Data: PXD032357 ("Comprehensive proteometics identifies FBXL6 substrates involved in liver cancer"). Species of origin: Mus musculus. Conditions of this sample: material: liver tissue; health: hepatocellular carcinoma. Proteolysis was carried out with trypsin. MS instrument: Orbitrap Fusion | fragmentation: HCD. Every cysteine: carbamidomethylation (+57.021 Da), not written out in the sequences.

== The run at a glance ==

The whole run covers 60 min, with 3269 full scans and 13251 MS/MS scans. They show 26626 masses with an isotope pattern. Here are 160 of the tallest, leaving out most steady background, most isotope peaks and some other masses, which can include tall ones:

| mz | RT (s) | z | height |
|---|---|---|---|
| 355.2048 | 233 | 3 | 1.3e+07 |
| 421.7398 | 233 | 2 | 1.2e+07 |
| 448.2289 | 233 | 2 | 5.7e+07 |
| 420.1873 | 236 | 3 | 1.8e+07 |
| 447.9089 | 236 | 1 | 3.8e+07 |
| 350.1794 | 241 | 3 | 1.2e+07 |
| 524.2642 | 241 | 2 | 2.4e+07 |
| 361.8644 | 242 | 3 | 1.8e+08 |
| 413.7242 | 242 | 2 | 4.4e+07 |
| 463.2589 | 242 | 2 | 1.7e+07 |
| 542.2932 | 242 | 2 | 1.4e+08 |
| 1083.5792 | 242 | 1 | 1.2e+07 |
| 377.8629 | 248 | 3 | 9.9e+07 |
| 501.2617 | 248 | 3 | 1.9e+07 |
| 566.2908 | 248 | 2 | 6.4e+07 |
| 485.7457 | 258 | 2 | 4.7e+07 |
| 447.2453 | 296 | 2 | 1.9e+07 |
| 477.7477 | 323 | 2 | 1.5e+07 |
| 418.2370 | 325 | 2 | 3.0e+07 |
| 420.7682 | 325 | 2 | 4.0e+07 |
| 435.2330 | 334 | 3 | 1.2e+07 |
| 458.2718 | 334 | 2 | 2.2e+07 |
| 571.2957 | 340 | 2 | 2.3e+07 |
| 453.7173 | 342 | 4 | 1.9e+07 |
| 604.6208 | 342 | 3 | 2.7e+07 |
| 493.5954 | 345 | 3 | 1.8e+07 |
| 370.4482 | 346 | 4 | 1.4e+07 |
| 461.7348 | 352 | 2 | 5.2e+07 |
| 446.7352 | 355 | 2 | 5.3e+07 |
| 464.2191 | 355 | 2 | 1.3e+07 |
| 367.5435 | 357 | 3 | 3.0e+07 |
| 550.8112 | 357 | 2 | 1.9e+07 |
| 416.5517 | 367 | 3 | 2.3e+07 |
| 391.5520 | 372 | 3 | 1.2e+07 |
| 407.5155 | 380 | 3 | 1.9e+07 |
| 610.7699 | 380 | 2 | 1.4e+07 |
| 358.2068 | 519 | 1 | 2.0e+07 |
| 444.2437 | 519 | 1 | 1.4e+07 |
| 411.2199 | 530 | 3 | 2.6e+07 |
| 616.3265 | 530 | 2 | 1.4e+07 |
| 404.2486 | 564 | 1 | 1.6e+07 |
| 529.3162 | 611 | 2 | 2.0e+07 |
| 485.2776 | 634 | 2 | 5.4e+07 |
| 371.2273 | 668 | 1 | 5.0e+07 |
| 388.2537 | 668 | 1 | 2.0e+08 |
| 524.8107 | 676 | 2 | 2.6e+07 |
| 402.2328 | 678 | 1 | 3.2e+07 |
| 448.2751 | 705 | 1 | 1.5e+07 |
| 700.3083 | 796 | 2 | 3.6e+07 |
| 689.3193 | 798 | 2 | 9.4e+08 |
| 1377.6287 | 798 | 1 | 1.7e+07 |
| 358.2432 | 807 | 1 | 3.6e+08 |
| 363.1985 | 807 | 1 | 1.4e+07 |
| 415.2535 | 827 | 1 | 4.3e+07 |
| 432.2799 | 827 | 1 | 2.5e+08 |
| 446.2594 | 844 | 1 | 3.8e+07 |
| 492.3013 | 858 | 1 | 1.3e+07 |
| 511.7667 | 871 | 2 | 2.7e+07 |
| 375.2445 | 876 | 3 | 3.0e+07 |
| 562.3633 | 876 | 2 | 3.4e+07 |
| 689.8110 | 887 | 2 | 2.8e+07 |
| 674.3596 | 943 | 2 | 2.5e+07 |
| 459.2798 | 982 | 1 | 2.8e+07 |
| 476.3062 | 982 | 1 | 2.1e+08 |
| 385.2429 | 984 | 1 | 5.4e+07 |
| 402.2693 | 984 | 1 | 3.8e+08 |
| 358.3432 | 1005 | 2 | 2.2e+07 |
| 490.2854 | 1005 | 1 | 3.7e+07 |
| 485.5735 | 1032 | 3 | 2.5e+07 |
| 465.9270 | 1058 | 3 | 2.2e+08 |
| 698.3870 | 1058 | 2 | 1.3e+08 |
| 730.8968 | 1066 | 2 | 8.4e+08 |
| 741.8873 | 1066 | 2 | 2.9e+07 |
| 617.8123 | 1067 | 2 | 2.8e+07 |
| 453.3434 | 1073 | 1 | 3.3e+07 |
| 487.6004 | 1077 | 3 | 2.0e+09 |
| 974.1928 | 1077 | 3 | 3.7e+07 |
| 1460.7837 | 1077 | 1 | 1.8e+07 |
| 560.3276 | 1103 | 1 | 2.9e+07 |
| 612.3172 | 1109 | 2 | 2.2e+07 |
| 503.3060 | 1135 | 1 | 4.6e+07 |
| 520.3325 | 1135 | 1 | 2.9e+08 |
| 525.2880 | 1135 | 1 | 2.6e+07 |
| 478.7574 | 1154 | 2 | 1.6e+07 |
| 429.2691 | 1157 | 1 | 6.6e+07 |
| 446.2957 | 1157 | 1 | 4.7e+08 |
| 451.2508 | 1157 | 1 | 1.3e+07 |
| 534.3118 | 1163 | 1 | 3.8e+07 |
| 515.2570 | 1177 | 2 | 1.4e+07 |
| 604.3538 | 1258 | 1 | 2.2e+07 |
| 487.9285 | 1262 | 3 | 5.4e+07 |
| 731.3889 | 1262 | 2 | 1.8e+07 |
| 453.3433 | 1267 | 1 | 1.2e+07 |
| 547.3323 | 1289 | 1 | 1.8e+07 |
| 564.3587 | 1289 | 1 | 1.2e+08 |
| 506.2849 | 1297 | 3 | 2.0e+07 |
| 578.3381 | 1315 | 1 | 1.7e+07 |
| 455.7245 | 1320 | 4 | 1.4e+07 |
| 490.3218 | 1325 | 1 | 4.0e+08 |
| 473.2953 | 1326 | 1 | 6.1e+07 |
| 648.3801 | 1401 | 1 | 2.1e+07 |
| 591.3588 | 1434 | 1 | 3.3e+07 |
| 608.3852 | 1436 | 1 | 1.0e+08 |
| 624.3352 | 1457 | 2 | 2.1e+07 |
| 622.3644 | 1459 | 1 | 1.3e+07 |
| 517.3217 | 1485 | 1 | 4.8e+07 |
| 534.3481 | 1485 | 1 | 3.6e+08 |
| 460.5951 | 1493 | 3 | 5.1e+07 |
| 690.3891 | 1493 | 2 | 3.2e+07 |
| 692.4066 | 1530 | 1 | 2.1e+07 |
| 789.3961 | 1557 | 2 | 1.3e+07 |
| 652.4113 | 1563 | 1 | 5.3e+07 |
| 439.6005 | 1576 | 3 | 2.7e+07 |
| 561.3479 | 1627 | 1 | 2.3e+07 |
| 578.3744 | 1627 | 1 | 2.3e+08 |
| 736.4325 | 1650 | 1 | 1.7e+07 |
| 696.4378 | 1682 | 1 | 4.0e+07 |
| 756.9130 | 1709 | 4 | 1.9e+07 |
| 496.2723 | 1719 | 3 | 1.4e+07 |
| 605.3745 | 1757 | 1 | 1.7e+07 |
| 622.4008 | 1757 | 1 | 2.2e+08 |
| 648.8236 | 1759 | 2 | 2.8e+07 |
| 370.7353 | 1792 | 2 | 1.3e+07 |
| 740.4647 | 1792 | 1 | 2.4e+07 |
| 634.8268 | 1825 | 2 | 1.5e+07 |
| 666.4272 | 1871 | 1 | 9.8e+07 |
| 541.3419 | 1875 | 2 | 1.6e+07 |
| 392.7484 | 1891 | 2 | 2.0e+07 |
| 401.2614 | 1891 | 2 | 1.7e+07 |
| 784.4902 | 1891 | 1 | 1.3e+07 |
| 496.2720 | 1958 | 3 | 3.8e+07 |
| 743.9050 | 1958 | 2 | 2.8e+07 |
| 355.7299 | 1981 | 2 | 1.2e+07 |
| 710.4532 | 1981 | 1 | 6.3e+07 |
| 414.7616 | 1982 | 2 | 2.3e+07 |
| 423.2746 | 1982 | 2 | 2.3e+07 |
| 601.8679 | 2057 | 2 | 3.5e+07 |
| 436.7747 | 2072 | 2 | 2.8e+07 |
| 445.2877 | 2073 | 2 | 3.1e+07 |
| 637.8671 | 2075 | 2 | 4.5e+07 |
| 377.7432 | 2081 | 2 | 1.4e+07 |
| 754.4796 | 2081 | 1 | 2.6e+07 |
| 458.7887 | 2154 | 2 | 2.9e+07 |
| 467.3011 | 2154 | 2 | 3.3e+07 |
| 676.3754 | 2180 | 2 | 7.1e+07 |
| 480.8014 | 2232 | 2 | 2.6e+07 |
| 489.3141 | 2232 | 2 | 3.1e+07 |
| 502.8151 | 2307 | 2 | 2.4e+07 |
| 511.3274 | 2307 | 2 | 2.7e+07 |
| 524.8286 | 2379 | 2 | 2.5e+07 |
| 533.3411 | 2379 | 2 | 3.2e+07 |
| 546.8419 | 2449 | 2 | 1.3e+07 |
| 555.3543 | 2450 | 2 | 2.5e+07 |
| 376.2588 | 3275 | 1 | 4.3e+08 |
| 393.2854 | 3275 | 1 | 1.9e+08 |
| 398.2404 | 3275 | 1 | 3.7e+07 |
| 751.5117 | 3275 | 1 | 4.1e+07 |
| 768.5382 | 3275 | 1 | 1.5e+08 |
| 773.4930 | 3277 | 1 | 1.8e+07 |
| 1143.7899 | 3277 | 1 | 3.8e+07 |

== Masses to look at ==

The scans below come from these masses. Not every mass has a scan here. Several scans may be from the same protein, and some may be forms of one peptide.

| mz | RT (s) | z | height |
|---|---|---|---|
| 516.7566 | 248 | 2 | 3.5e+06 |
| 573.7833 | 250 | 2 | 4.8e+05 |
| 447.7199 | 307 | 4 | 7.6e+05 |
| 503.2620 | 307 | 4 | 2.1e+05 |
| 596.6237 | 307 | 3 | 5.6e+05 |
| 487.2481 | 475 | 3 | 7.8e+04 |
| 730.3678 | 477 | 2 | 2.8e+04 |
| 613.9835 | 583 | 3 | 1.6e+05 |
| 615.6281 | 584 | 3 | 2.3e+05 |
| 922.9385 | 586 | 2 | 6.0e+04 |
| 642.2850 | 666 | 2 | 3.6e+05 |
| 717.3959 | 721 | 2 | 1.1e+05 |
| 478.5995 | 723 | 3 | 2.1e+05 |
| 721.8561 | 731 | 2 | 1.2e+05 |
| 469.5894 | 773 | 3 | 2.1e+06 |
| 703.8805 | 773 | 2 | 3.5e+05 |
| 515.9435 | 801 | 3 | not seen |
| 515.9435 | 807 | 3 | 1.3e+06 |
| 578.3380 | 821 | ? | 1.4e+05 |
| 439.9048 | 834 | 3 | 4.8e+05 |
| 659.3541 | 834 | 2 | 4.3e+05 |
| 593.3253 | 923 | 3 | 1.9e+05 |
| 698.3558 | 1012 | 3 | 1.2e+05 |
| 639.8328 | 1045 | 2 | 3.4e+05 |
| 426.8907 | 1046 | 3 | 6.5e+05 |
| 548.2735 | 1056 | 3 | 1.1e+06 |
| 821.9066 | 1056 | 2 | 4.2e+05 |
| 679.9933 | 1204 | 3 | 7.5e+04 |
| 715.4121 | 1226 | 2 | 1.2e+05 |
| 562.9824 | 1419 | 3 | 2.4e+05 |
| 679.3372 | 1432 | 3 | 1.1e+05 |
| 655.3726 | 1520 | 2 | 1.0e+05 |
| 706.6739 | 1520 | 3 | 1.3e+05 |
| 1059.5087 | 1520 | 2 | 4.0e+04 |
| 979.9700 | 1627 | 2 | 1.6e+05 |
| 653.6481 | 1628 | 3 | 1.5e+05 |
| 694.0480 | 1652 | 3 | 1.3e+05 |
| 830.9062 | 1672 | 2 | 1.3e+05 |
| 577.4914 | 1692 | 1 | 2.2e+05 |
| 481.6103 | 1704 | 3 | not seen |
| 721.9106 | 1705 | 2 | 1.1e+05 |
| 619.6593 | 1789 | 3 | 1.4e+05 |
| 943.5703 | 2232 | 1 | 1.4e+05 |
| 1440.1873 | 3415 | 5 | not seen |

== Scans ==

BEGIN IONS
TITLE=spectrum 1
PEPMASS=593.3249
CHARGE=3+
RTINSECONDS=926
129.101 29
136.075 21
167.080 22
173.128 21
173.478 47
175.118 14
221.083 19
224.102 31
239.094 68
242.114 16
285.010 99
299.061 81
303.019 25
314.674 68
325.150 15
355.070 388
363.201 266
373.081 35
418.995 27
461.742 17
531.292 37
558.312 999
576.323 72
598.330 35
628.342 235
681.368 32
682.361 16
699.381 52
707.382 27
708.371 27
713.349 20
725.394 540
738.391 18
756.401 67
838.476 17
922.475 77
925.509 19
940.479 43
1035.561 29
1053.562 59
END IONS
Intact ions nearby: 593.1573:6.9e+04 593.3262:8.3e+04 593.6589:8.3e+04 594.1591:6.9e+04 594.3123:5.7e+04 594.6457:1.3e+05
Fragment ions:
175.118,y1 +R
531.292,y5
628.342,y6 +P
314.674,y6^2+
725.394,y7 +P
363.201,y7^2+
838.476,y8 +L
925.509,y9 +S
598.330,b5
699.381,b6 +T
756.401,b7 +G
940.479,b9 +PS
1053.562,b10 +L
707.382,y7-H2O
708.371,y7-NH3
681.368,b6-H2O
738.391,b7-H2O
922.475,b9-H2O
461.742,b9-H2O^2+
1035.561,b10-H2O
224.102,internal-GPS-H2O
242.114,internal-GPS
Top hit: K[GG]GQGLTGPSLPPGTPTR [99%]

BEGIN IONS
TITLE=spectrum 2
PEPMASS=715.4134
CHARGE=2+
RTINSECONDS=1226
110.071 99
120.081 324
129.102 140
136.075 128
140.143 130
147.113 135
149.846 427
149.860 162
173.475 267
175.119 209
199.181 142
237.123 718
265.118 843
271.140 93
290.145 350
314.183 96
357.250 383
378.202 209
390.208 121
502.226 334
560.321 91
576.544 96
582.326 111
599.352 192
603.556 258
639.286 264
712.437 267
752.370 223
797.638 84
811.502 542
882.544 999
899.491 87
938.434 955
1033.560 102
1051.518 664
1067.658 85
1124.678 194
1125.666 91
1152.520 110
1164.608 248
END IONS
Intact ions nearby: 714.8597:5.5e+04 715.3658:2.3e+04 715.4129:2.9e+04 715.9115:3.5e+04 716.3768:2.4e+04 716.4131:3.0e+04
Fragment ions:
147.113,y1 +K
357.250,y3 +PL
599.352,y5 +NQ
712.437,y6 +L
811.502,y7 +V
882.544,y8 +A
1124.678,y9 +K[GG]
129.102,y1-H2O
582.326,y5-NH3
560.321,internal-FK[GG]AV
120.081,F immonium
Top hit: SAFK[GG]AVLNQPLK [99%]
Likely also present: TYIIGELHPDDR (2+, m/z 714.86): y1 175.119, b2 265.118, y2 290.145, b3 378.202, y4 502.226, y5 639.286, y6 752.370, y8 938.434, y9 1051.518, y10 1164.608

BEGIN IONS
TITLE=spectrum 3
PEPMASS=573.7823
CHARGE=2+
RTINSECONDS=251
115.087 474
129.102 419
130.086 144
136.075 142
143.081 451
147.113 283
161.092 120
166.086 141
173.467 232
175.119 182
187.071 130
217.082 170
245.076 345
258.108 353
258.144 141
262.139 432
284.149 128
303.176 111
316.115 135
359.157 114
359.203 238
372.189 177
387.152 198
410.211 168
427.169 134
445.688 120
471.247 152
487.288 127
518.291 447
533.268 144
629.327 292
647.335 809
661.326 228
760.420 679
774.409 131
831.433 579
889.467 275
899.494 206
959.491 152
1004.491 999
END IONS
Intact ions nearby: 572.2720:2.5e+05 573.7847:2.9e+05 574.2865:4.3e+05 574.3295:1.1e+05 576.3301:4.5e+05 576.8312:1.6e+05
Fragment ions:
147.113,y1 +K
518.291,y3 +K[GG]E
647.335,y4 +E
760.420,y5 +I
889.467,y6 +E
1004.491,y7 +D
143.081,b2 +AA
258.108,b3 +D
387.152,b4 +E
129.102,y1-H2O
130.086,y1-NH3
258.144,y2-H2O
629.327,y4-H2O
115.087,a2
359.157,a4
187.071,internal-AD
217.082,internal-DE-CO
245.076,internal-DE
316.115,internal-ADE
372.189,internal-EK[GG]
Top hit: AADEIEK[GG]EK [90%]

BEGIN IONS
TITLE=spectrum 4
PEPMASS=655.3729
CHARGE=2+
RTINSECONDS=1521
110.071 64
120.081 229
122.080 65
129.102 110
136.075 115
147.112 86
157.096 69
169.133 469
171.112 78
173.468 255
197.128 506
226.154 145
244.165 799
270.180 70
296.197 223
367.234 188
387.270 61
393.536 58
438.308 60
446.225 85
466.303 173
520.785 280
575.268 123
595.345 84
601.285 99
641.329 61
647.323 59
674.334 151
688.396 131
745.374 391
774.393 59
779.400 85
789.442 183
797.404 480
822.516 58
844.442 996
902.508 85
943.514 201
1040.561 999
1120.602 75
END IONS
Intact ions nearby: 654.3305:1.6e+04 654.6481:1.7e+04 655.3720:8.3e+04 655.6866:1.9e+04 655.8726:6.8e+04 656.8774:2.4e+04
Fragment ions:
147.112,y1 +K
244.165,y2 +P
446.225,y4 +SD
575.268,y5 +E
674.334,y6 +V
745.374,y7 +A
844.442,y8 +V
943.514,y9 +V
1040.561,y10 +P
520.785,y10^2+
157.096,b2 +VG
270.180,b3 +I
367.234,b4 +P
466.303,b5 +V
226.154,y2-H2O
129.102,a2
438.308,a5
169.133,internal-PV-CO
171.112,internal-GI
197.128,internal-PV
296.197,internal-PVV
595.345,internal-PVVAVE
Top hit: VGIPVVAVESDPK [99%]

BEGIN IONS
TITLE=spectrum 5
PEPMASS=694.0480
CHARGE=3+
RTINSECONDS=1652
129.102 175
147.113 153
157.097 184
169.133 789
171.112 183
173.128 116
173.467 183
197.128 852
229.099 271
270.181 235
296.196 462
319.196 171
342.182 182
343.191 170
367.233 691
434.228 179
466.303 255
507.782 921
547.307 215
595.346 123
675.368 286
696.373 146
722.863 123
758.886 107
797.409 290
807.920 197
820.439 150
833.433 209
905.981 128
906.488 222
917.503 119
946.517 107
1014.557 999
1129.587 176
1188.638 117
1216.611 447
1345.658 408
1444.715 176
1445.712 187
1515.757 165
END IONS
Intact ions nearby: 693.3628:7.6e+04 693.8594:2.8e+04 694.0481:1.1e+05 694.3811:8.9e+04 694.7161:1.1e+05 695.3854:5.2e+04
Against scan 4, the neutral mass is about 770.39 Da heavier. Shared peaks include that scan's b2, b3, b4, b5 and y1. Moved by the same mass: scan 4's y2 to 1014.557 (y8 here), y4 to 1216.611 (y10 here), y5 to 1345.658 (y11 here), y6 to 1444.715 (y12 here), y7 to 1515.757 (y13 here).
Fragment ions:
147.113,y1 +K
319.196,y3 +TA
434.228,y4 +D
547.307,y5 +L
675.368,y6 +Q
917.503,y7 +K[GG]
1014.557,y8 +P
507.782,y8^2+
1129.587,y9 +D
1216.611,y10 +S
1345.658,y11 +E
1444.715,y12 +V
722.863,y12^2+
1515.757,y13 +A
807.920,y14^2+ +V
905.981,y16^2+ +PV
157.097,b2 +VG
270.181,b3 +I
367.233,b4 +P
466.303,b5 +V
129.102,a2
169.133,internal-PV-CO
171.112,internal-GI
197.128,internal-PV
296.196,internal-PVV
595.346,internal-PVVAVE
797.409,internal-PK[GG]QLDT
906.488,y16^2+ 13C
1445.712,y12 13C
Top hit: VGIPVVAVESDPK[GG]QLDTAK [99%]

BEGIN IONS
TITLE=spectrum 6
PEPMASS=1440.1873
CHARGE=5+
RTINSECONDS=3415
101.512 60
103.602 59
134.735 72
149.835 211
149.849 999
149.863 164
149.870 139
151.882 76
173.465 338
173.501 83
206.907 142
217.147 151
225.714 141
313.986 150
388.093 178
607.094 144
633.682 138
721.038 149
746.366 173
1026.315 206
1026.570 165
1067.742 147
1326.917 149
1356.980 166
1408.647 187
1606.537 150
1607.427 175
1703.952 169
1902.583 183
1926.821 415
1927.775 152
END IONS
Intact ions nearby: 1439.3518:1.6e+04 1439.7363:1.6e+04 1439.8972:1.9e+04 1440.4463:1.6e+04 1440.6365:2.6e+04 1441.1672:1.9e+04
Fragment ions: -
Top hit: none found

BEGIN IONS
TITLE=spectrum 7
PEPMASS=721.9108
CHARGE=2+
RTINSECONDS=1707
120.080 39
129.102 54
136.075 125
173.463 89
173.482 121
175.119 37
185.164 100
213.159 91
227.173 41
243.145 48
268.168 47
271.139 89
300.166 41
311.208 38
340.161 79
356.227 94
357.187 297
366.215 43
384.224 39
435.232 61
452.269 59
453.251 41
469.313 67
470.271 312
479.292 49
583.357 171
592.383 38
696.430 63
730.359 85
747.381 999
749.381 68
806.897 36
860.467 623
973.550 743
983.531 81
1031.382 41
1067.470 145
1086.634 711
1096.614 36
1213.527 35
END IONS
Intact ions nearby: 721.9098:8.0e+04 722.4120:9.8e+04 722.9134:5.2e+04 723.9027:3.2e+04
Fragment ions:
175.119,y1 +R
747.381,y7
860.467,y8 +L
973.550,y9 +I
1086.634,y10 +L
357.187,b2 +NK[GG]
470.271,b3 +L
583.357,b4 +I
730.359,y7-NH3
340.161,b2-NH3
268.168,internal-LPG
356.227,internal-K[GG]L
469.313,internal-K[GG]LI
Top hit: NK[GG]LILPGLMSSR [90%]

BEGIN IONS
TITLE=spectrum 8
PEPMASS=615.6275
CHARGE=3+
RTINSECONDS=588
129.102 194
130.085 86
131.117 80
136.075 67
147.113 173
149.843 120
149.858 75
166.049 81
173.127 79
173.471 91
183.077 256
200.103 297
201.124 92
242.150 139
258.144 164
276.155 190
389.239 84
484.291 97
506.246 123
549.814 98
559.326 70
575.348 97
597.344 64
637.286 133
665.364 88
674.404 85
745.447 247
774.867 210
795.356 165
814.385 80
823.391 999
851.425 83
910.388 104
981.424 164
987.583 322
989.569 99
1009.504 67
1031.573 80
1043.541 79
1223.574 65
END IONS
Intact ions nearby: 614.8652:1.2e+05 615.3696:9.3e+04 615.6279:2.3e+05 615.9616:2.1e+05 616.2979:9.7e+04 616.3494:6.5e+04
Fragment ions:
147.113,y1 +K
276.155,y2 +E
506.246,y4 +TE
637.286,y5 +M
795.356,y7 +SA
910.388,y8 +D
981.424,y9 +A
1223.574,y10 +K[GG]
774.867,y13^2+ +PEV
823.391,y14^2+ +P
200.103,b2 +AQ
129.102,y1-H2O
130.085,y1-NH3
258.144,y2-H2O
814.385,y14-H2O^2+
183.077,b2-NH3
665.364,internal-PPEVK[GG]
Top hit: AQPPEVK[GG]ADSAMTEEK [99%]

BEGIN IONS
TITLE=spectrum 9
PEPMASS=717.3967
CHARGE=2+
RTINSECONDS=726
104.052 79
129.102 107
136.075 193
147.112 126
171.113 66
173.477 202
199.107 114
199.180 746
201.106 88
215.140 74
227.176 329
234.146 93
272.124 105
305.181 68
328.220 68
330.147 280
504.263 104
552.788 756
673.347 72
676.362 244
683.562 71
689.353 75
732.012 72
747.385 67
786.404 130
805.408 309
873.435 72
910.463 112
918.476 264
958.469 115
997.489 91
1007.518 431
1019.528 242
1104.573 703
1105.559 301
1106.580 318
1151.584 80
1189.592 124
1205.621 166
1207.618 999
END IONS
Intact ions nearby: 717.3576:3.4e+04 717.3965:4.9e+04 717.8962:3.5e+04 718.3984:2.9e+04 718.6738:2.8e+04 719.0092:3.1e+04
Fragment ions:
147.112,y1 +K
234.146,y2 +S
305.181,y3 +A
676.362,y5 +K[GG]E
805.408,y6 +E
918.476,y7 +L
1019.528,y8 +T
1106.580,y9 +S
1207.618,y10 +T
227.176,b2 +II
328.220,b3 +T
129.102,y1-H2O
1189.592,y10-H2O
199.180,a2
215.140,internal-IT
Top hit: IITSTLEK[GG]EASK [99%]

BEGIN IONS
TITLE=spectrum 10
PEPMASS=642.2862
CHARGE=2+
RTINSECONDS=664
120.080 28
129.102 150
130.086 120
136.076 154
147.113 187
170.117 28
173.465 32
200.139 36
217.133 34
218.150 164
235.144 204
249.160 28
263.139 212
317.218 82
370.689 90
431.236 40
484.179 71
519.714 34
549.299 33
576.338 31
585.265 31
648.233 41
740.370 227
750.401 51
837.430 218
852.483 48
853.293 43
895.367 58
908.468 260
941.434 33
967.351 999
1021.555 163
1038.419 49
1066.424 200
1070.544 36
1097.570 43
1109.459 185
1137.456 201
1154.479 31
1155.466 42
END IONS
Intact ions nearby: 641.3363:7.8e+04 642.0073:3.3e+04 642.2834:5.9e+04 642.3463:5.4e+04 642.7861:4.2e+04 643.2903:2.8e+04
Fragment ions:
147.113,y1 +K
218.150,y2 +A
317.218,y3 +V
941.434,y9
585.265,y13^2+
648.233,b9
967.351,b12 +GFD
1066.424,b13 +V
1137.456,b14 +A
129.102,y1-H2O
130.086,y1-NH3
200.139,y2-H2O
1038.419,a13
1109.459,a14
120.080,F immonium
Top hit: GGGGGGPGEGFDVAK and a sodium ion in place of a proton (+21.982 Da), position not fixed by the fragments [40%]

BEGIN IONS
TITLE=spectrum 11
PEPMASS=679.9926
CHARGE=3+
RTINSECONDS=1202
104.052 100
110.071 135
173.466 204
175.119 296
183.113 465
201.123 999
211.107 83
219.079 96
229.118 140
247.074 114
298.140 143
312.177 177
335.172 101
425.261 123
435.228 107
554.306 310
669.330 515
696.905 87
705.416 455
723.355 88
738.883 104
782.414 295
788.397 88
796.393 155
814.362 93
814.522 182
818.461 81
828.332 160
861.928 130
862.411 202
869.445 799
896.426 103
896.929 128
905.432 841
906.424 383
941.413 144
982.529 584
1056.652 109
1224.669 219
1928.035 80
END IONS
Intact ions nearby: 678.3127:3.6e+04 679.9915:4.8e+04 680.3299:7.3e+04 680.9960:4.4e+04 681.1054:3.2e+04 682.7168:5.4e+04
Fragment ions:
175.119,y1 +R
312.177,y2 +H
425.261,y3 +L
554.306,y4 +E
669.330,y5 +D
335.172,y5^2+
782.414,y6 +L
869.445,y7 +S
435.228,y7^2+
982.529,y8 +L
1224.669,y9 +K[GG]
738.883,y11^2+ +DH
796.393,y12^2+ +D
905.432,y14^2+ +SM
229.118,b2 +EV
896.426,y14-H2O^2+
211.107,b2-H2O
298.140,b3-H2O
201.123,a2
219.079,internal-SM
247.074,internal-MD
104.052,M immonium
110.071,H immonium
896.929,y14-H2O^2+ 13C
Top hit: EVSMDDHK[GG]LSLDELHR [99%]

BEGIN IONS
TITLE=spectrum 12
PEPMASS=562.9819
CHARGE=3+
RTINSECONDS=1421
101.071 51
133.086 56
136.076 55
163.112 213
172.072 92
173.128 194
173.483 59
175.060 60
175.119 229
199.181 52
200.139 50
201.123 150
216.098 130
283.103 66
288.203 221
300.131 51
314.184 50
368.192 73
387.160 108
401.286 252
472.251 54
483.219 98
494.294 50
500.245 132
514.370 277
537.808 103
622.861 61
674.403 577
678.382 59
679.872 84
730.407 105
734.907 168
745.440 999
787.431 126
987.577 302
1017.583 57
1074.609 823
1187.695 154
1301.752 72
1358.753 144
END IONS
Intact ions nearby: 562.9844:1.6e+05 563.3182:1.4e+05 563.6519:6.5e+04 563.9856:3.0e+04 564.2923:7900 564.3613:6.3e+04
Fragment ions:
175.119,y1 +R
288.203,y2 +L
401.286,y3 +I
514.370,y4 +L
674.403,y5 +C
745.440,y6 +A
987.577,y7 +K[GG]
494.294,y7^2+
1074.609,y8 +S
537.808,y8^2+
1187.695,y9 +I
1301.752,y10 +N
1358.753,y11 +G
679.872,y11^2+
787.431,y13^2+ +SQ
201.123,b2 +IS
500.245,b5 +QGN
734.907,y12-H2O^2+
368.192,b4-H2O
483.219,b5-NH3
173.128,a2
472.251,a5
172.072,internal-GN
216.098,internal-SQ
300.131,internal-QGN
314.184,internal-K[GG]A
387.160,internal-SQGN
101.071,Q immonium
Top hit: ISQGNISK[GG]ACLILR [99%]

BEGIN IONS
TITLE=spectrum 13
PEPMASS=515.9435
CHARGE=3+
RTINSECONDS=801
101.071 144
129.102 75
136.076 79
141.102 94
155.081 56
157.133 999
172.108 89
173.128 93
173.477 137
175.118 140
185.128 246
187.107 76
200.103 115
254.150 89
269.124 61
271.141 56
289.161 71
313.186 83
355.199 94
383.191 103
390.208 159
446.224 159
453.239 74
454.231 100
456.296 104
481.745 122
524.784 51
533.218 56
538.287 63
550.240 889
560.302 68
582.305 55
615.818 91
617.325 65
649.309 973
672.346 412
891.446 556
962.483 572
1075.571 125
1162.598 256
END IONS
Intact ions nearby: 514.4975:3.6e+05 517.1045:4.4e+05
Fragment ions:
175.118,y1 +R
289.161,y2 +N
390.208,y3 +T
550.240,y4 +C
649.309,y5 +V
891.446,y6 +K[GG]
446.224,y6^2+
962.483,y7 +A
481.745,y7^2+
1075.571,y8 +L
538.287,y8^2+
1162.598,y9 +S
617.325,y10^2+ +A
185.128,b2 +AI
313.186,b3 +Q
533.218,y4-NH3
672.346,y11-H2O^2+
454.231,b5-NH3
157.133,a2
172.108,internal-QA-CO
200.103,internal-QA
101.071,Q immonium
Top hit: AIQASLAK[GG]VCTNR [99%]

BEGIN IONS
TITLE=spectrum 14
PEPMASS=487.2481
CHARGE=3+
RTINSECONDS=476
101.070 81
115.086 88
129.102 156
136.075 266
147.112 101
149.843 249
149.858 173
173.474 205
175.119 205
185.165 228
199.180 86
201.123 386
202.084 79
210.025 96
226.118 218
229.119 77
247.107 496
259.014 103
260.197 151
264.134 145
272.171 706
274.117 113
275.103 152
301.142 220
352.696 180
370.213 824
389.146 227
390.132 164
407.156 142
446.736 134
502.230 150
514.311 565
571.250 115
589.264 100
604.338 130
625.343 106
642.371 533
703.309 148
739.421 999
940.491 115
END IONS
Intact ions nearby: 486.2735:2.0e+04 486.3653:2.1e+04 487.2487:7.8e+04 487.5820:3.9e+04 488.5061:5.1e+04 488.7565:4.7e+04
Fragment ions:
175.119,y1 +R
272.171,y2 +P
514.311,y3 +K[GG]
642.371,y4 +Q
739.421,y5 +P
370.213,y5^2+
940.491,y7 +SN
407.156,b3 +QYD
625.343,y4-NH3
274.117,b2-H2O
275.103,b2-NH3
389.146,b3-H2O
390.132,b3-NH3
502.230,b4-H2O
589.264,b5-H2O
703.309,b6-H2O
101.070,a1
264.134,a2
201.123,internal-IS
202.084,internal-SN
226.118,internal-PQ
229.119,internal-DI
136.075,Y immonium
Top hit: QYDISNPQK[GG]PR [99%]

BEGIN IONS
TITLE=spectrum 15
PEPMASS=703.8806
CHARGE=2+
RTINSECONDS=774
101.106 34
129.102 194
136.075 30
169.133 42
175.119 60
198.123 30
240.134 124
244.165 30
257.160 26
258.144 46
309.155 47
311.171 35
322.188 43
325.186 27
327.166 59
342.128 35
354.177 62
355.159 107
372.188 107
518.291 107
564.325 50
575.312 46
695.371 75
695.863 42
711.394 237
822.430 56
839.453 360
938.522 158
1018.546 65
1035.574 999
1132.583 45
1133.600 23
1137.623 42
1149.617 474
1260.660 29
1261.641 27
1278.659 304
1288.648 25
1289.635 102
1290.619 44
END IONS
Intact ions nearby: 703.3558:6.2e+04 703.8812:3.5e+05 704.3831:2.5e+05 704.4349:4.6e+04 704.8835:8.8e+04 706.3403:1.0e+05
Fragment ions:
175.119,y1 +R
322.188,y2 +F
564.325,y3 +K[GG]
711.394,y4 +F
839.453,y5 +Q
938.522,y6 +V
1035.574,y7 +P
518.291,y7^2+
1149.617,y8 +N
575.312,y8^2+
1278.659,y9 +E
258.144,b2 +KE
372.188,b3 +N
822.430,y5-NH3
1018.546,y7-NH3
1132.583,y8-NH3
1260.660,y9-H2O
1261.641,y9-NH3
240.134,b2-H2O
354.177,b3-H2O
355.159,b3-NH3
101.106,a1
695.371,parent-NH3^2+
311.171,internal-NPV
325.186,internal-PVQ
Top hit: KENPVQFK[GG]FR [99%]

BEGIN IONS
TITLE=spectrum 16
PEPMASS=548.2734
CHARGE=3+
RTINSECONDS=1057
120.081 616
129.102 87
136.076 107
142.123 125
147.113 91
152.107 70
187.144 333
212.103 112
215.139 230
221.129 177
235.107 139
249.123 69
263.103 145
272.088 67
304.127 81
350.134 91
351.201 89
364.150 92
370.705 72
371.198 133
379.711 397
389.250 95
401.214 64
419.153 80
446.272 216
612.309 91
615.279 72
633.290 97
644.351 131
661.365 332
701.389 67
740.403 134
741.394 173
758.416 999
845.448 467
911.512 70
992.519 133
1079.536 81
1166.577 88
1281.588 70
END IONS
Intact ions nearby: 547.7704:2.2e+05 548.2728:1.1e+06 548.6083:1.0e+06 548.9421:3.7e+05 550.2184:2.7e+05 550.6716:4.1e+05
Fragment ions:
147.113,y1 +K
389.250,y2 +K[GG]
446.272,y3 +G
661.365,y5 +NT
758.416,y6 +P
379.711,y6^2+
845.448,y7 +S
992.519,y8 +F
1166.577,y10 +SS
215.139,b2 +LT
129.102,y1-H2O
740.403,y6-H2O
741.394,y6-NH3
370.705,y6-H2O^2+
371.198,y6-NH3^2+
633.290,b6-H2O
187.144,a2
212.103,internal-PN
221.129,internal-TF-CO
235.107,internal-SF
249.123,internal-TF
263.103,internal-FD
350.134,internal-FDS
364.150,internal-TFD
401.214,internal-TGK[GG]
612.309,internal-PNTGK[GG]
120.081,F immonium
Top hit: LTFDSSFSPNTGK[GG]K [99%]

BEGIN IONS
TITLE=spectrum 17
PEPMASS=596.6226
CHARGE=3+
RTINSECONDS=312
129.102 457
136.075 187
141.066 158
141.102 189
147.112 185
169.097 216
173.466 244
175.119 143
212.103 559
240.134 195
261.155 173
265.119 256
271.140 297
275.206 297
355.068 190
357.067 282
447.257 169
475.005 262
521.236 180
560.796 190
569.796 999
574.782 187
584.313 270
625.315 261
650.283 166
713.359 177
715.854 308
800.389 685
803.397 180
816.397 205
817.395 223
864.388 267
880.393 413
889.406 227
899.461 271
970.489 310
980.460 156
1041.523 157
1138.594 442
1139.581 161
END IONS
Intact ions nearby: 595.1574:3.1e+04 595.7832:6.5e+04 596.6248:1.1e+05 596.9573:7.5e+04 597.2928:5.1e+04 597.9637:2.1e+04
Fragment ions:
147.112,y1 +K
275.206,y2 +K
447.257,y4 +GD
584.313,y5 +H
713.359,y6 +E
800.389,y7 +S
899.461,y8 +V
970.489,y9 +A
1041.523,y10 +A
1138.594,y11 +P
569.796,y11^2+
715.854,y13^2+ +YE
521.236,b3 +DK[GG]Y
650.283,b4 +E
889.406,b7 +PAA
129.102,y1-H2O
560.796,y11-H2O^2+
625.315,y12-H2O^2+
141.102,internal-PA-CO
169.097,internal-PA
240.134,internal-PAA
136.075,Y immonium
Top hit: DK[GG]YEPAAVSEHGDKK [99%]

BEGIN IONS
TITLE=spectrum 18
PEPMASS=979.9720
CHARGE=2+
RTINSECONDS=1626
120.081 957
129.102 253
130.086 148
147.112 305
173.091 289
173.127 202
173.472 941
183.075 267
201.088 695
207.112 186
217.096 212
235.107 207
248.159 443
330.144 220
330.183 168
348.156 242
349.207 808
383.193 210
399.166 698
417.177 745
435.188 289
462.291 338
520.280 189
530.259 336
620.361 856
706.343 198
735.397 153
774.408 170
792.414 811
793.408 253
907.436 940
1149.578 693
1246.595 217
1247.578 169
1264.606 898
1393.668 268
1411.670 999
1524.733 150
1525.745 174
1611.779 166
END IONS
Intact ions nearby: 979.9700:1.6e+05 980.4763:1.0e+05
Fragment ions:
147.112,y1 +K
248.159,y2 +T
349.207,y3 +T
462.291,y4 +I
620.361,y6 +GT
735.397,y7 +D
792.414,y8 +G
907.436,y9 +D
1149.578,y10 +K[GG]
1264.606,y11 +D
1411.670,y12 +F
706.343,y12^2+
1524.733,y13 +L
1611.779,y14 +S
201.088,b2 +EA
348.156,b3 +F
435.188,b4 +S
129.102,y1-H2O
130.086,y1-NH3
774.408,y8-H2O
1246.595,y11-H2O
1247.578,y11-NH3
1393.668,y12-H2O
183.075,b2-H2O
330.144,b3-H2O
417.177,b4-H2O
530.259,b5-H2O
173.091,a2
207.112,internal-FS-CO
217.096,internal-FS-H2O
235.107,internal-FS
120.081,F immonium
1525.745,y13 13C
Top hit: EAFSLFDK[GG]DGDGTITTK [99%]

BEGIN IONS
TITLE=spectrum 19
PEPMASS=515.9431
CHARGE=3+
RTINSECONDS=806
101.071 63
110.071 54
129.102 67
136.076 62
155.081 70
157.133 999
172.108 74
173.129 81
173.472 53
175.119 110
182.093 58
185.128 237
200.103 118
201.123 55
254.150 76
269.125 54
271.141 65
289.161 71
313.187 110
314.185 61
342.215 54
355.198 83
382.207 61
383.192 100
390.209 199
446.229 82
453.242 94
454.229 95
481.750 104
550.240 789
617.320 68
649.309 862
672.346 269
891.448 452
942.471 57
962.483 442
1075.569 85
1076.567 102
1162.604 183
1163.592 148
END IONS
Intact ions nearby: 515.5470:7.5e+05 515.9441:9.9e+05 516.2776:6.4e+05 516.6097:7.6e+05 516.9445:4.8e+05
Same precursor as scan 13 and at about the same time. The peaks in common include that scan's y5, y6, y6^2+, y7, y7^2+, y8, y9 and y10^2+.
Fragment ions:
175.119,y1 +R
289.161,y2 +N
390.209,y3 +T
550.240,y4 +C
649.309,y5 +V
891.448,y6 +K[GG]
446.229,y6^2+
962.483,y7 +A
481.750,y7^2+
1075.569,y8 +L
1162.604,y9 +S
617.320,y10^2+ +A
185.128,b2 +AI
313.187,b3 +Q
672.346,y11-H2O^2+
453.242,b5-H2O
454.229,b5-NH3
157.133,a2
172.108,internal-QA-CO
173.129,internal-SL-CO
200.103,internal-QA
201.123,internal-SL
314.185,internal-AK[GG]
342.215,internal-K[GG]V
101.071,Q immonium
1076.567,y8 13C
Top hit: AIQASLAK[GG]VCTNR [99%]

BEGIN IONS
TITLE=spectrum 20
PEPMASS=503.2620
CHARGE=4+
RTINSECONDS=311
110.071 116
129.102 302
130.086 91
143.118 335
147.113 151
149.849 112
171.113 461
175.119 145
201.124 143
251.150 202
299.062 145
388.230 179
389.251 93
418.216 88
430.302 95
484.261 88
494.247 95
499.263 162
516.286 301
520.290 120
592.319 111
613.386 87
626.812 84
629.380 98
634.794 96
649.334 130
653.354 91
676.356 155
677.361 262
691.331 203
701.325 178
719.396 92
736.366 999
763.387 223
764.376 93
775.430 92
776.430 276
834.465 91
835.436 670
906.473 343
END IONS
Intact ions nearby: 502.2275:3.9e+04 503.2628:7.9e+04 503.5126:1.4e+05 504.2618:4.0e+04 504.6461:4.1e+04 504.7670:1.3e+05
Fragment ions:
175.119,y1 +R
388.230,y3 +NV
516.286,y4 +Q
629.380,y5 +I
251.150,b2 +LH
626.812,b9^2+
418.216,b9^3+
691.331,b10^2+ +E
499.263,y4-NH3
701.325,y11-NH3^2+
110.071,H immonium
Top hit: LHVK[GG]EHQHEEIQNVR [90%]

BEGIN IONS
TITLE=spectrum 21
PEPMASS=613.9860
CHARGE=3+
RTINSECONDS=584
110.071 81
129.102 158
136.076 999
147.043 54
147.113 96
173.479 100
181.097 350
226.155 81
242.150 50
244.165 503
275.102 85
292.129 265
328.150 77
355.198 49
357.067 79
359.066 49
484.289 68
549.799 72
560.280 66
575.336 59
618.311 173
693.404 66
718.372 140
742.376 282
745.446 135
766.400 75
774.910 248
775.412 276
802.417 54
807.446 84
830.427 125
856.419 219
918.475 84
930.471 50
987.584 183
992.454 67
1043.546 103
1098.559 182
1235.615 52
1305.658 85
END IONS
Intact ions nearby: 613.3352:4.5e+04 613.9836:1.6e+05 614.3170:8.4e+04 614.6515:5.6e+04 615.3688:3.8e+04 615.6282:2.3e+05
Fragment ions:
147.113,y1 +K
244.165,y2 +P
856.419,y8
1235.615,y10 +HK[GG]
618.311,y10^2+
718.372,y12^2+ +SI
774.910,y13^2+ +L
292.129,b2 +YQ
1098.559,b8
549.799,b8^2+
129.102,y1-H2O
226.155,y2-H2O
355.198,y3-H2O
766.400,y13-NH3^2+
830.427,y14-NH3^2+
275.102,b2-NH3
242.150,internal-QL
110.071,H immonium
136.076,Y immonium
775.412,y13^2+ 13C
Top hit: YQLSIHK[GG]NPNASEPK [99%]

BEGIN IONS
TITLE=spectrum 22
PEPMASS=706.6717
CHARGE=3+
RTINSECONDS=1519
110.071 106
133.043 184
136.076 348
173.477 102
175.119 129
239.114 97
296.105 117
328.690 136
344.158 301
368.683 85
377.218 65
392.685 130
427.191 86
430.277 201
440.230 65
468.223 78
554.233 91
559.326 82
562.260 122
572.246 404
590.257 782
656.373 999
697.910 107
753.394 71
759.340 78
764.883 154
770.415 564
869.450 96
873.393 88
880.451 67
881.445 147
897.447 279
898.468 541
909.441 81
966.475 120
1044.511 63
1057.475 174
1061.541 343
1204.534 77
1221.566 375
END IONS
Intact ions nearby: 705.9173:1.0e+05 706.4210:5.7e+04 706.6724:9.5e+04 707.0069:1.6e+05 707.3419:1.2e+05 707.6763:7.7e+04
Fragment ions:
175.119,y1 +R
430.277,y4 +AAL
656.373,y6 +PE
328.690,y6^2+
770.415,y7 +N
898.468,y8 +Q
1061.541,y9 +Y
1221.566,y10 +C
764.883,y13^2+ +PPL
239.114,b2 +HT
427.191,b4 +TS
590.257,b5 +Y
344.158,b6^2+ +P
392.685,b7^2+ +P
897.447,b8 +L
1057.475,b9 +C
753.394,y7-NH3
881.445,y8-NH3
1044.511,y9-NH3
1204.534,y10-NH3
572.246,b5-H2O
562.260,a5
869.450,a8
110.071,H immonium
133.043,C(cam) immonium
136.076,Y immonium
Top hit: HTTSYPPLCYQNPEAALR [99%]

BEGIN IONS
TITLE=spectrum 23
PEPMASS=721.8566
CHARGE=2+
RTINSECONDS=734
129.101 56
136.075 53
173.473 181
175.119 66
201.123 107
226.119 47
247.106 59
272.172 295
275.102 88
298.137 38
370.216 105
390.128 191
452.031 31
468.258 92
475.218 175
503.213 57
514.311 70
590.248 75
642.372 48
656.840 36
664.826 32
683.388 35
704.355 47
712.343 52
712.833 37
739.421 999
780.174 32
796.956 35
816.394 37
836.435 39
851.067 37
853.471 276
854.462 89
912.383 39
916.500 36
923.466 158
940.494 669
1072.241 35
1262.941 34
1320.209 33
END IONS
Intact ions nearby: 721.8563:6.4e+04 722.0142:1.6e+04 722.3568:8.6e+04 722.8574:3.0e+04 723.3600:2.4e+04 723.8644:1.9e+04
Against scan 14, the neutral mass is about 17.02 Da lighter. The peaks in common include scan 14's y1, y2, y3, y4, y5, y5^2+ and y7. Shifted by that mass: that scan's b3 to 390.128.
Fragment ions:
175.119,y1 +R
272.172,y2 +P
514.311,y3 +K[GG]
642.372,y4 +Q
739.421,y5 +P
370.216,y5^2+
853.471,y6 +N
940.494,y7 +S
275.102,b2 +[Gln->pyro-Glu]-QY
390.128,b3 +D
503.213,b4 +I
590.248,b5 +S
836.435,y6-NH3
923.466,y7-NH3
912.383,b8-NH3
247.106,a2
475.218,a4
201.123,internal-IS
226.119,internal-PQ
468.258,internal-PQK[GG]
136.075,Y immonium
Top hit: [Gln->pyro-Glu]-QYDISNPQK[GG]PR [99%]

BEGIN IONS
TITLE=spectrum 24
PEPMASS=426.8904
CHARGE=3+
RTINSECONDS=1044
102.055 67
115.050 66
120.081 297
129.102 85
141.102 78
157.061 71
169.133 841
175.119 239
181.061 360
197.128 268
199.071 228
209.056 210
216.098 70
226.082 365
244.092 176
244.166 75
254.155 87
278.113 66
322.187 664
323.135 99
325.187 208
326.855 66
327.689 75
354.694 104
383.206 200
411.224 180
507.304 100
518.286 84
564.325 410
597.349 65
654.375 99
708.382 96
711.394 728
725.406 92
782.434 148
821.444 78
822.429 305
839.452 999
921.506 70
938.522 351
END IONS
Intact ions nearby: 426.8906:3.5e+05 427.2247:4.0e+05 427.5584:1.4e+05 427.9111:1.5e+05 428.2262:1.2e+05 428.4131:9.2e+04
Against scan 15, this peptide measures about 128.10 Da lighter. Shared peaks include scan 15's y1, y2, y3, y4, y5, y6 and y7^2+. Moved by the same mass: that scan's b3 to 244.092 (b2 here).
Fragment ions:
175.119,y1 +R
322.187,y2 +F
564.325,y3 +K[GG]
711.394,y4 +F
839.452,y5 +Q
938.522,y6 +V
518.286,y7^2+ +P
244.092,b2 +EN
822.429,y5-NH3
226.082,b2-H2O
323.135,b3-H2O
102.055,a1
216.098,a2
169.133,internal-PV-CO
197.128,internal-PV
325.187,internal-PVQ
120.081,F immonium
Top hit: ENPVQFK[GG]FR [99%]

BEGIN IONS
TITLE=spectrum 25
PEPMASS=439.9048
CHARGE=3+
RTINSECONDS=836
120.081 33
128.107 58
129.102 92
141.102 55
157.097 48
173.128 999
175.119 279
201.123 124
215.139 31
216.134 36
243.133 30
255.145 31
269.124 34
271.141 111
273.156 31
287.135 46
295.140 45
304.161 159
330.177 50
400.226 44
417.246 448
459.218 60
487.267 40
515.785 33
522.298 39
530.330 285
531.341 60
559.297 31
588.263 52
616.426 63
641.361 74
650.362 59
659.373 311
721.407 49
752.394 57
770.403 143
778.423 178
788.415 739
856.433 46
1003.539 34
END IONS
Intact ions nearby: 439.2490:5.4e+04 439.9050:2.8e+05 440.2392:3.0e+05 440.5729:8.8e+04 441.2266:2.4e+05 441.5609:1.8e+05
Fragment ions:
175.119,y1 +R
304.161,y2 +E
417.246,y3 +L
530.330,y4 +I
659.373,y5 +E
788.415,y6 +E
515.785,y7^2+ +K[GG]
559.297,y8^2+ +S
201.123,b2 +SI
287.135,y2-NH3
641.361,y5-H2O
770.403,y6-H2O
173.128,a2
215.139,internal-EI-CO
243.133,internal-EI
330.177,internal-SK[GG]
459.218,internal-SK[GG]E
588.263,internal-SK[GG]EE
Top hit: SISK[GG]EEILER [99%]

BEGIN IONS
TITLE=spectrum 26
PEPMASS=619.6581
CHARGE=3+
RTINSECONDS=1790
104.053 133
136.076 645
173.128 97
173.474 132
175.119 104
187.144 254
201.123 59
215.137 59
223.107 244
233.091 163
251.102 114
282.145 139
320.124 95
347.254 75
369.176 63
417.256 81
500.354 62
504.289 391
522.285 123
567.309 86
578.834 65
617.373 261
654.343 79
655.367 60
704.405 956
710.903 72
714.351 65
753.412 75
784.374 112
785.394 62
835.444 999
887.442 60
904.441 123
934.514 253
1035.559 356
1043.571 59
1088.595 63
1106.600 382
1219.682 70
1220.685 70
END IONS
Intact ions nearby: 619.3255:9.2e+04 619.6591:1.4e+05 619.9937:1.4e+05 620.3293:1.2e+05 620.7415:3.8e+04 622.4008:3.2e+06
Fragment ions:
175.119,y1 +R
417.256,y2 +K[GG]
504.289,y3 +S
617.373,y4 +L
704.405,y5 +S
835.444,y6 +M
934.514,y7 +V
1035.559,y8 +T
1106.600,y9 +A
1219.682,y10 +I
251.102,b2 +YS
1088.595,y9-H2O
233.091,b2-H2O
320.124,b3-H2O
904.441,b9-H2O
223.107,a2
173.128,internal-TV-CO
187.144,internal-TI-CO
201.123,internal-TV
215.137,internal-TI
104.053,M immonium
136.076,Y immonium
1220.685,y10 13C
Top hit: YSSPTTIATVMSLSK[GG]R isolated at M+1 [99%]

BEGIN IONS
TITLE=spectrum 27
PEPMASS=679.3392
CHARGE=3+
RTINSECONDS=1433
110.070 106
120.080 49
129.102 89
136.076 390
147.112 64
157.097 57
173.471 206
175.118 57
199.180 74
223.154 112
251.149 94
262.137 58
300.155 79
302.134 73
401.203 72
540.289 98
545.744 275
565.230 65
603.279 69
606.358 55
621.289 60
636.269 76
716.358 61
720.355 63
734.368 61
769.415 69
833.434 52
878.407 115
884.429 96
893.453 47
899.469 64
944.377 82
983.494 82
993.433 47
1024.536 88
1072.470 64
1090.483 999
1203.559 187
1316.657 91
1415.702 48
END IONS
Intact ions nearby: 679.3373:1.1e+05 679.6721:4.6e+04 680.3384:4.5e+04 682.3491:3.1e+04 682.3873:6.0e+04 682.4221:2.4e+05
Fragment ions:
147.112,y1 +K
565.230,y4 +CEE
636.269,y5 +A
878.407,y6 +K[GG]
993.433,y7 +D
1090.483,y8 +P
545.744,y8^2+
1203.559,y9 +L
1316.657,y10 +L
1415.702,y11 +V
157.097,b2 +VG
621.289,b6
720.355,b7 +V
833.434,b8 +L
1072.470,y8-H2O
603.279,b6-H2O
129.102,a2
300.155,internal-AEV
302.134,internal-TAE
401.203,internal-TAEV
136.076,Y immonium
Top hit: VGYTAEVLLPDK[GG]ACEEK [99%]

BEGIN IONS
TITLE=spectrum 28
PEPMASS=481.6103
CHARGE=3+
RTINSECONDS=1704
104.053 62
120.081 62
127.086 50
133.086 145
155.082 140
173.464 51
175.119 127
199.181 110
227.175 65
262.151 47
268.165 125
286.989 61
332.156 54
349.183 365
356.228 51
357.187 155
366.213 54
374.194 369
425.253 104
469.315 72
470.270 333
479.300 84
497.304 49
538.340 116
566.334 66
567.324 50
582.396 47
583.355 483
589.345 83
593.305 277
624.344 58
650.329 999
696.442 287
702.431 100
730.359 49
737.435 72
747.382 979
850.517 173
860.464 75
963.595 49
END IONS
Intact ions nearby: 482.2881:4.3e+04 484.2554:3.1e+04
Same neutral mass as scan 7, at another charge and at about the same time. Shared peaks include scan 7's b2, b3, b4, y1, y7 and y8.
Fragment ions:
175.119,y1 +R
262.151,y2 +S
349.183,y3 +S
593.305,y5 +LM
650.329,y6 +G
747.382,y7 +P
374.194,y7^2+
860.464,y8 +L
357.187,b2 +NK[GG]
470.270,b3 +L
583.355,b4 +I
696.442,b5 +L
850.517,b7 +PG
963.595,b8 +L
332.156,y3-NH3
730.359,y7-NH3
566.334,b4-NH3
127.086,internal-PG-CO
155.082,internal-PG
199.181,internal-LI-CO
227.175,internal-LI
268.165,internal-LPG
356.228,internal-K[GG]L
469.315,internal-K[GG]LI
582.396,internal-K[GG]LIL
104.053,M immonium
Top hit: NK[GG]LILPGLMSSR [99%]

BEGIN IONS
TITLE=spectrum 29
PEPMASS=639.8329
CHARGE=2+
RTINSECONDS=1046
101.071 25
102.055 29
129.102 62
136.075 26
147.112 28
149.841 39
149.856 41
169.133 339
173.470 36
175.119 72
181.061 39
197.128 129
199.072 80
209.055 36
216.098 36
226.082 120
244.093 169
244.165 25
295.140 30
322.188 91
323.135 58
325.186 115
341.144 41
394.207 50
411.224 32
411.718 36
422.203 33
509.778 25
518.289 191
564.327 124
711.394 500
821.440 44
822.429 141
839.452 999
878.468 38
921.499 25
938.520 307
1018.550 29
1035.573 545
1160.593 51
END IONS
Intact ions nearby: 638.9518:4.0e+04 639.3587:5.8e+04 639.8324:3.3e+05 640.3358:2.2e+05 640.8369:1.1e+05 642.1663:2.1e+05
Same neutral mass as scan 24, at another charge and at about the same time. Shared peaks include that scan's b2, y1, y2, y3, y4, y5, y6 and y7^2+.
Fragment ions:
175.119,y1 +R
322.188,y2 +F
564.327,y3 +K[GG]
711.394,y4 +F
839.452,y5 +Q
938.520,y6 +V
1035.573,y7 +P
518.289,y7^2+
244.093,b2 +EN
341.144,b3 +P
822.429,y5-NH3
411.718,y5-NH3^2+
921.499,y6-NH3
1018.550,y7-NH3
509.778,y7-NH3^2+
226.082,b2-H2O
323.135,b3-H2O
422.203,b4-H2O
102.055,a1
216.098,a2
169.133,internal-PV-CO
197.128,internal-PV
325.186,internal-PVQ
101.071,Q immonium
Top hit: ENPVQFK[GG]FR [99%]

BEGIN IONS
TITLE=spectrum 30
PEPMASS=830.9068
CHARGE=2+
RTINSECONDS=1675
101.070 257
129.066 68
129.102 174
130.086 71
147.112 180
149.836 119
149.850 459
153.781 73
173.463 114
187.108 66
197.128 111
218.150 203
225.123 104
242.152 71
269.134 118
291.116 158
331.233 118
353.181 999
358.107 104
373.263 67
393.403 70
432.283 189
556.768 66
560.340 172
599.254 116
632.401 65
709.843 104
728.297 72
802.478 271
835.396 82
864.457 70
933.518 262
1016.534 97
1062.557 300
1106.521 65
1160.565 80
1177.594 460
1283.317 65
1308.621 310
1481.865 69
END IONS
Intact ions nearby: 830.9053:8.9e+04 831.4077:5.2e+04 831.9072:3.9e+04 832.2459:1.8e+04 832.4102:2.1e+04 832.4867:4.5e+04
Fragment ions:
147.112,y1 +K
218.150,y2 +A
331.233,y3 +L
432.283,y4 +T
560.340,y5 +Q
802.478,y6 +K[GG]
933.518,y7 +M
1062.557,y8 +E
1177.594,y9 +D
1308.621,y10 +M
225.123,b2 +[Gln->pyro-Glu]-QL
353.181,b3 +Q
599.254,b5 +MD
728.297,b6 +E
129.102,y1-H2O
130.086,y1-NH3
1160.565,y9-NH3
709.843,y11-H2O^2+
197.128,a2
101.070,Q immonium
Top hit: [Gln->pyro-Glu]-QLQMDEMK[GG]QTLAK [99%]

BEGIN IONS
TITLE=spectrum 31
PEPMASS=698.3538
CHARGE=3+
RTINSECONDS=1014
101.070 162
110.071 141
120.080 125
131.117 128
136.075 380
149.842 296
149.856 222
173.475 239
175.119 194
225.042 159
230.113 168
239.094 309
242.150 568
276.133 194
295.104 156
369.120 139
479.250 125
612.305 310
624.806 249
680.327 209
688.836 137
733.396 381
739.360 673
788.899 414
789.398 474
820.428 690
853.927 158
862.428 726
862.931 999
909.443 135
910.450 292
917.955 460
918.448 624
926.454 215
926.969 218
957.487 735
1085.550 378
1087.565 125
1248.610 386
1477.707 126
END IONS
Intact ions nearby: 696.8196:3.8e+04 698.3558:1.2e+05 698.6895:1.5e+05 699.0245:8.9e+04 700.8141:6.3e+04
Fragment ions:
175.119,y1 +R
733.396,y5
820.428,y6 +S
957.487,y7 +H
479.250,y7^2+
1085.550,y8 +Q
1248.610,y9 +Y
624.806,y9^2+
688.836,y10^2+ +Q
1477.707,y11 +T
739.360,y11^2+
788.899,y12^2+ +V
862.428,y13^2+ +F
926.454,y14^2+ +Q
242.150,b3 +GAI
680.327,y10-NH3^2+
853.927,y13-NH3^2+
917.955,y14-NH3^2+
101.070,a2
230.113,internal-TQ
276.133,internal-QF
110.071,H immonium
120.080,F immonium
136.075,Y immonium
789.398,y12^2+ 13C
862.931,y13^2+ 13C
Top hit: GAIQFVTQYQHSSTQK[GG]R [99%]

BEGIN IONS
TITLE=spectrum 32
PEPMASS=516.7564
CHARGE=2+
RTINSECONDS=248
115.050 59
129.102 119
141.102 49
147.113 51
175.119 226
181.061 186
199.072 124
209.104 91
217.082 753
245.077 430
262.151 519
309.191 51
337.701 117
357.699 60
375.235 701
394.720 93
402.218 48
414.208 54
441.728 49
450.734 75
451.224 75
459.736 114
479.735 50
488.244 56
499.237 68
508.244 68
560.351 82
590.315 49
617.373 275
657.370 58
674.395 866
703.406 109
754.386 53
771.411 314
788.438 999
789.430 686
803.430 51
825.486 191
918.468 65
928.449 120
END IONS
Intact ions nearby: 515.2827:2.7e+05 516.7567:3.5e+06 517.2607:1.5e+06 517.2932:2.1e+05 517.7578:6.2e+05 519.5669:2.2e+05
Fragment ions:
175.119,y1 +R
617.373,y4 +SLK[GG]
309.191,y4^2+
674.395,y5 +G
337.701,y5^2+
918.468,y7 +ED
459.736,y7^2+
657.370,y5-NH3
771.411,y6-H2O
450.734,y7-H2O^2+
451.224,y7-NH3^2+
508.244,parent-NH3^2+
Top hit: NEDGSLK[GG]R [99%]

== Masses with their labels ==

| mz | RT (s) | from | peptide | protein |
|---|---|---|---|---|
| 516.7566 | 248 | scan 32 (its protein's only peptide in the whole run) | NEDGSLK[GG]R | Trank1 (rests on one peptide) |
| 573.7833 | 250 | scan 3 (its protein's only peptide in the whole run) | AADEIEK[GG]EK | Otulin (rests on one peptide) |
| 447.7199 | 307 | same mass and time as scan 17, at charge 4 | DK[GG]YEPAAVSEHGDKK | Atp1a1 |
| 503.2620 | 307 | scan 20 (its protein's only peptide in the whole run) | LHVK[GG]EHQHEEIQNVR | Atl3 (rests on one peptide) |
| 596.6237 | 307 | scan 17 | DK[GG]YEPAAVSEHGDKK | Atp1a1 |
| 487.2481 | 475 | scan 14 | QYDISNPQK[GG]PR | Selenbp1 (or a close relative) |
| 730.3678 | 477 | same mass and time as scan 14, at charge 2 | QYDISNPQK[GG]PR | Selenbp1 (or a close relative) |
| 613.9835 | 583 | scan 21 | YQLSIHK[GG]NPNASEPK | Atp1a1 |
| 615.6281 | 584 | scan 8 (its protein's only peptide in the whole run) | AQPPEVK[GG]ADSAMTEEK | Slc2a9 (rests on one peptide) |
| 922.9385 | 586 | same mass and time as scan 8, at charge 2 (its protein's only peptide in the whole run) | AQPPEVK[GG]ADSAMTEEK | Slc2a9 (rests on one peptide) |
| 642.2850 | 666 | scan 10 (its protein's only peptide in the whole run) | GGGGGGPGEGFDVAK with a sodium ion in place of a proton (+21.982 Da); the site is not settled (only a guess) | Drg1, if the peptide is right (rests on one peptide) |
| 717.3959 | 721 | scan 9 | IITSTLEK[GG]EASK | Ehhadh |
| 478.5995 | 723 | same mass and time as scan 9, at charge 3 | IITSTLEK[GG]EASK | Ehhadh |
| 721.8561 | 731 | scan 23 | [Gln->pyro-Glu]-QYDISNPQK[GG]PR | Selenbp1 (or a close relative) |
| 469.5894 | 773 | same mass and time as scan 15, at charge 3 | KENPVQFK[GG]FR | Ezr |
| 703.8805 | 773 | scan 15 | KENPVQFK[GG]FR | Ezr |
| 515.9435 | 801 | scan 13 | AIQASLAK[GG]VCTNR | Abcb6 |
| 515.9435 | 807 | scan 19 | AIQASLAK[GG]VCTNR | Abcb6 |
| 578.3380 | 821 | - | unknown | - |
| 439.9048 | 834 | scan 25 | SISK[GG]EEILER | Ehhadh |
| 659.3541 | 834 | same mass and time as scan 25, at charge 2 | SISK[GG]EEILER | Ehhadh |
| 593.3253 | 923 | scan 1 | K[GG]GQGLTGPSLPPGTPTR | Ehhadh |
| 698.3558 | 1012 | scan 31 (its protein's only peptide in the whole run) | GAIQFVTQYQHSSTQK[GG]R | Sec23b (rests on one peptide) |
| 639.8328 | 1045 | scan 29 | ENPVQFK[GG]FR | Ezr |
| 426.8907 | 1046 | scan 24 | ENPVQFK[GG]FR | Ezr |
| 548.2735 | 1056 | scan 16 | LTFDSSFSPNTGK[GG]K | Vdac1 |
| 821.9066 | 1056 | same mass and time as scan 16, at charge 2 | LTFDSSFSPNTGK[GG]K | Vdac1 |
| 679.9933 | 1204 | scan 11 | EVSMDDHK[GG]LSLDELHR | Atp1a1 |
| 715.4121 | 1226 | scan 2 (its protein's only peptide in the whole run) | SAFK[GG]AVLNQPLK | Sec24d (rests on one peptide) |
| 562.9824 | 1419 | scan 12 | ISQGNISK[GG]ACLILR | Srp72 |
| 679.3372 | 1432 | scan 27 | VGYTAEVLLPDK[GG]ACEEK | Sec14l4 |
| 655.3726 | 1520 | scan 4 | VGIPVVAVESDPK | Ehhadh |
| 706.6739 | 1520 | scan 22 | HTTSYPPLCYQNPEAALR | Ces1 |
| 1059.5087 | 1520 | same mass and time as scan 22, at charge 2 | HTTSYPPLCYQNPEAALR | Ces1 |
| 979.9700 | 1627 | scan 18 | EAFSLFDK[GG]DGDGTITTK | Calm1 |
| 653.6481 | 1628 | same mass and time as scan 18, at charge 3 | EAFSLFDK[GG]DGDGTITTK | Calm1 |
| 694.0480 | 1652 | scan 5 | VGIPVVAVESDPK[GG]QLDTAK | Ehhadh |
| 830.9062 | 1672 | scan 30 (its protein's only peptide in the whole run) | [Gln->pyro-Glu]-QLQMDEMK[GG]QTLAK | Optn (rests on one peptide) |
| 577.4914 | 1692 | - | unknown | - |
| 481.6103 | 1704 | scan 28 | NK[GG]LILPGLMSSR | a variant or close relative of Selenbp1 |
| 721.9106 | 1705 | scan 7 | NK[GG]LILPGLMSSR | a variant or close relative of Selenbp1 |
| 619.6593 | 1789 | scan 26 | YSSPTTIATVMSLSK[GG]R isolated at M+1 | Ehhadh |
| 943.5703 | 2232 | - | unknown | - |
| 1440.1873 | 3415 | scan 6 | unknown | - |

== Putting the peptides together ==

- Scans 1, 4, 5, 9, 25 and 26: 6 peptides of Peroxisomal bifunctional enzyme (Ehhadh, Q9DBM2). These scans cover residues 317-335, 337-348, 445-460, 530-546 and 608-617 of its 718 residues.
- Scans 7, 14, 23 and 28: 2 peptides of Methanethiol oxidase (Selenbp1, P17563) or of its close relatives.
- Scans 11, 17 and 21: 3 peptides of Sodium/potassium-transporting ATPase subunit alpha-1 (Atp1a1, Q8VDN2). These scans cover residues 8-22, 38-53 and 488-502 of its 1023 residues.
- Scans 15, 24 and 29: 2 peptides of Ezrin (Ezr, P26040). These scans cover residues 72-81 of its 586 residues.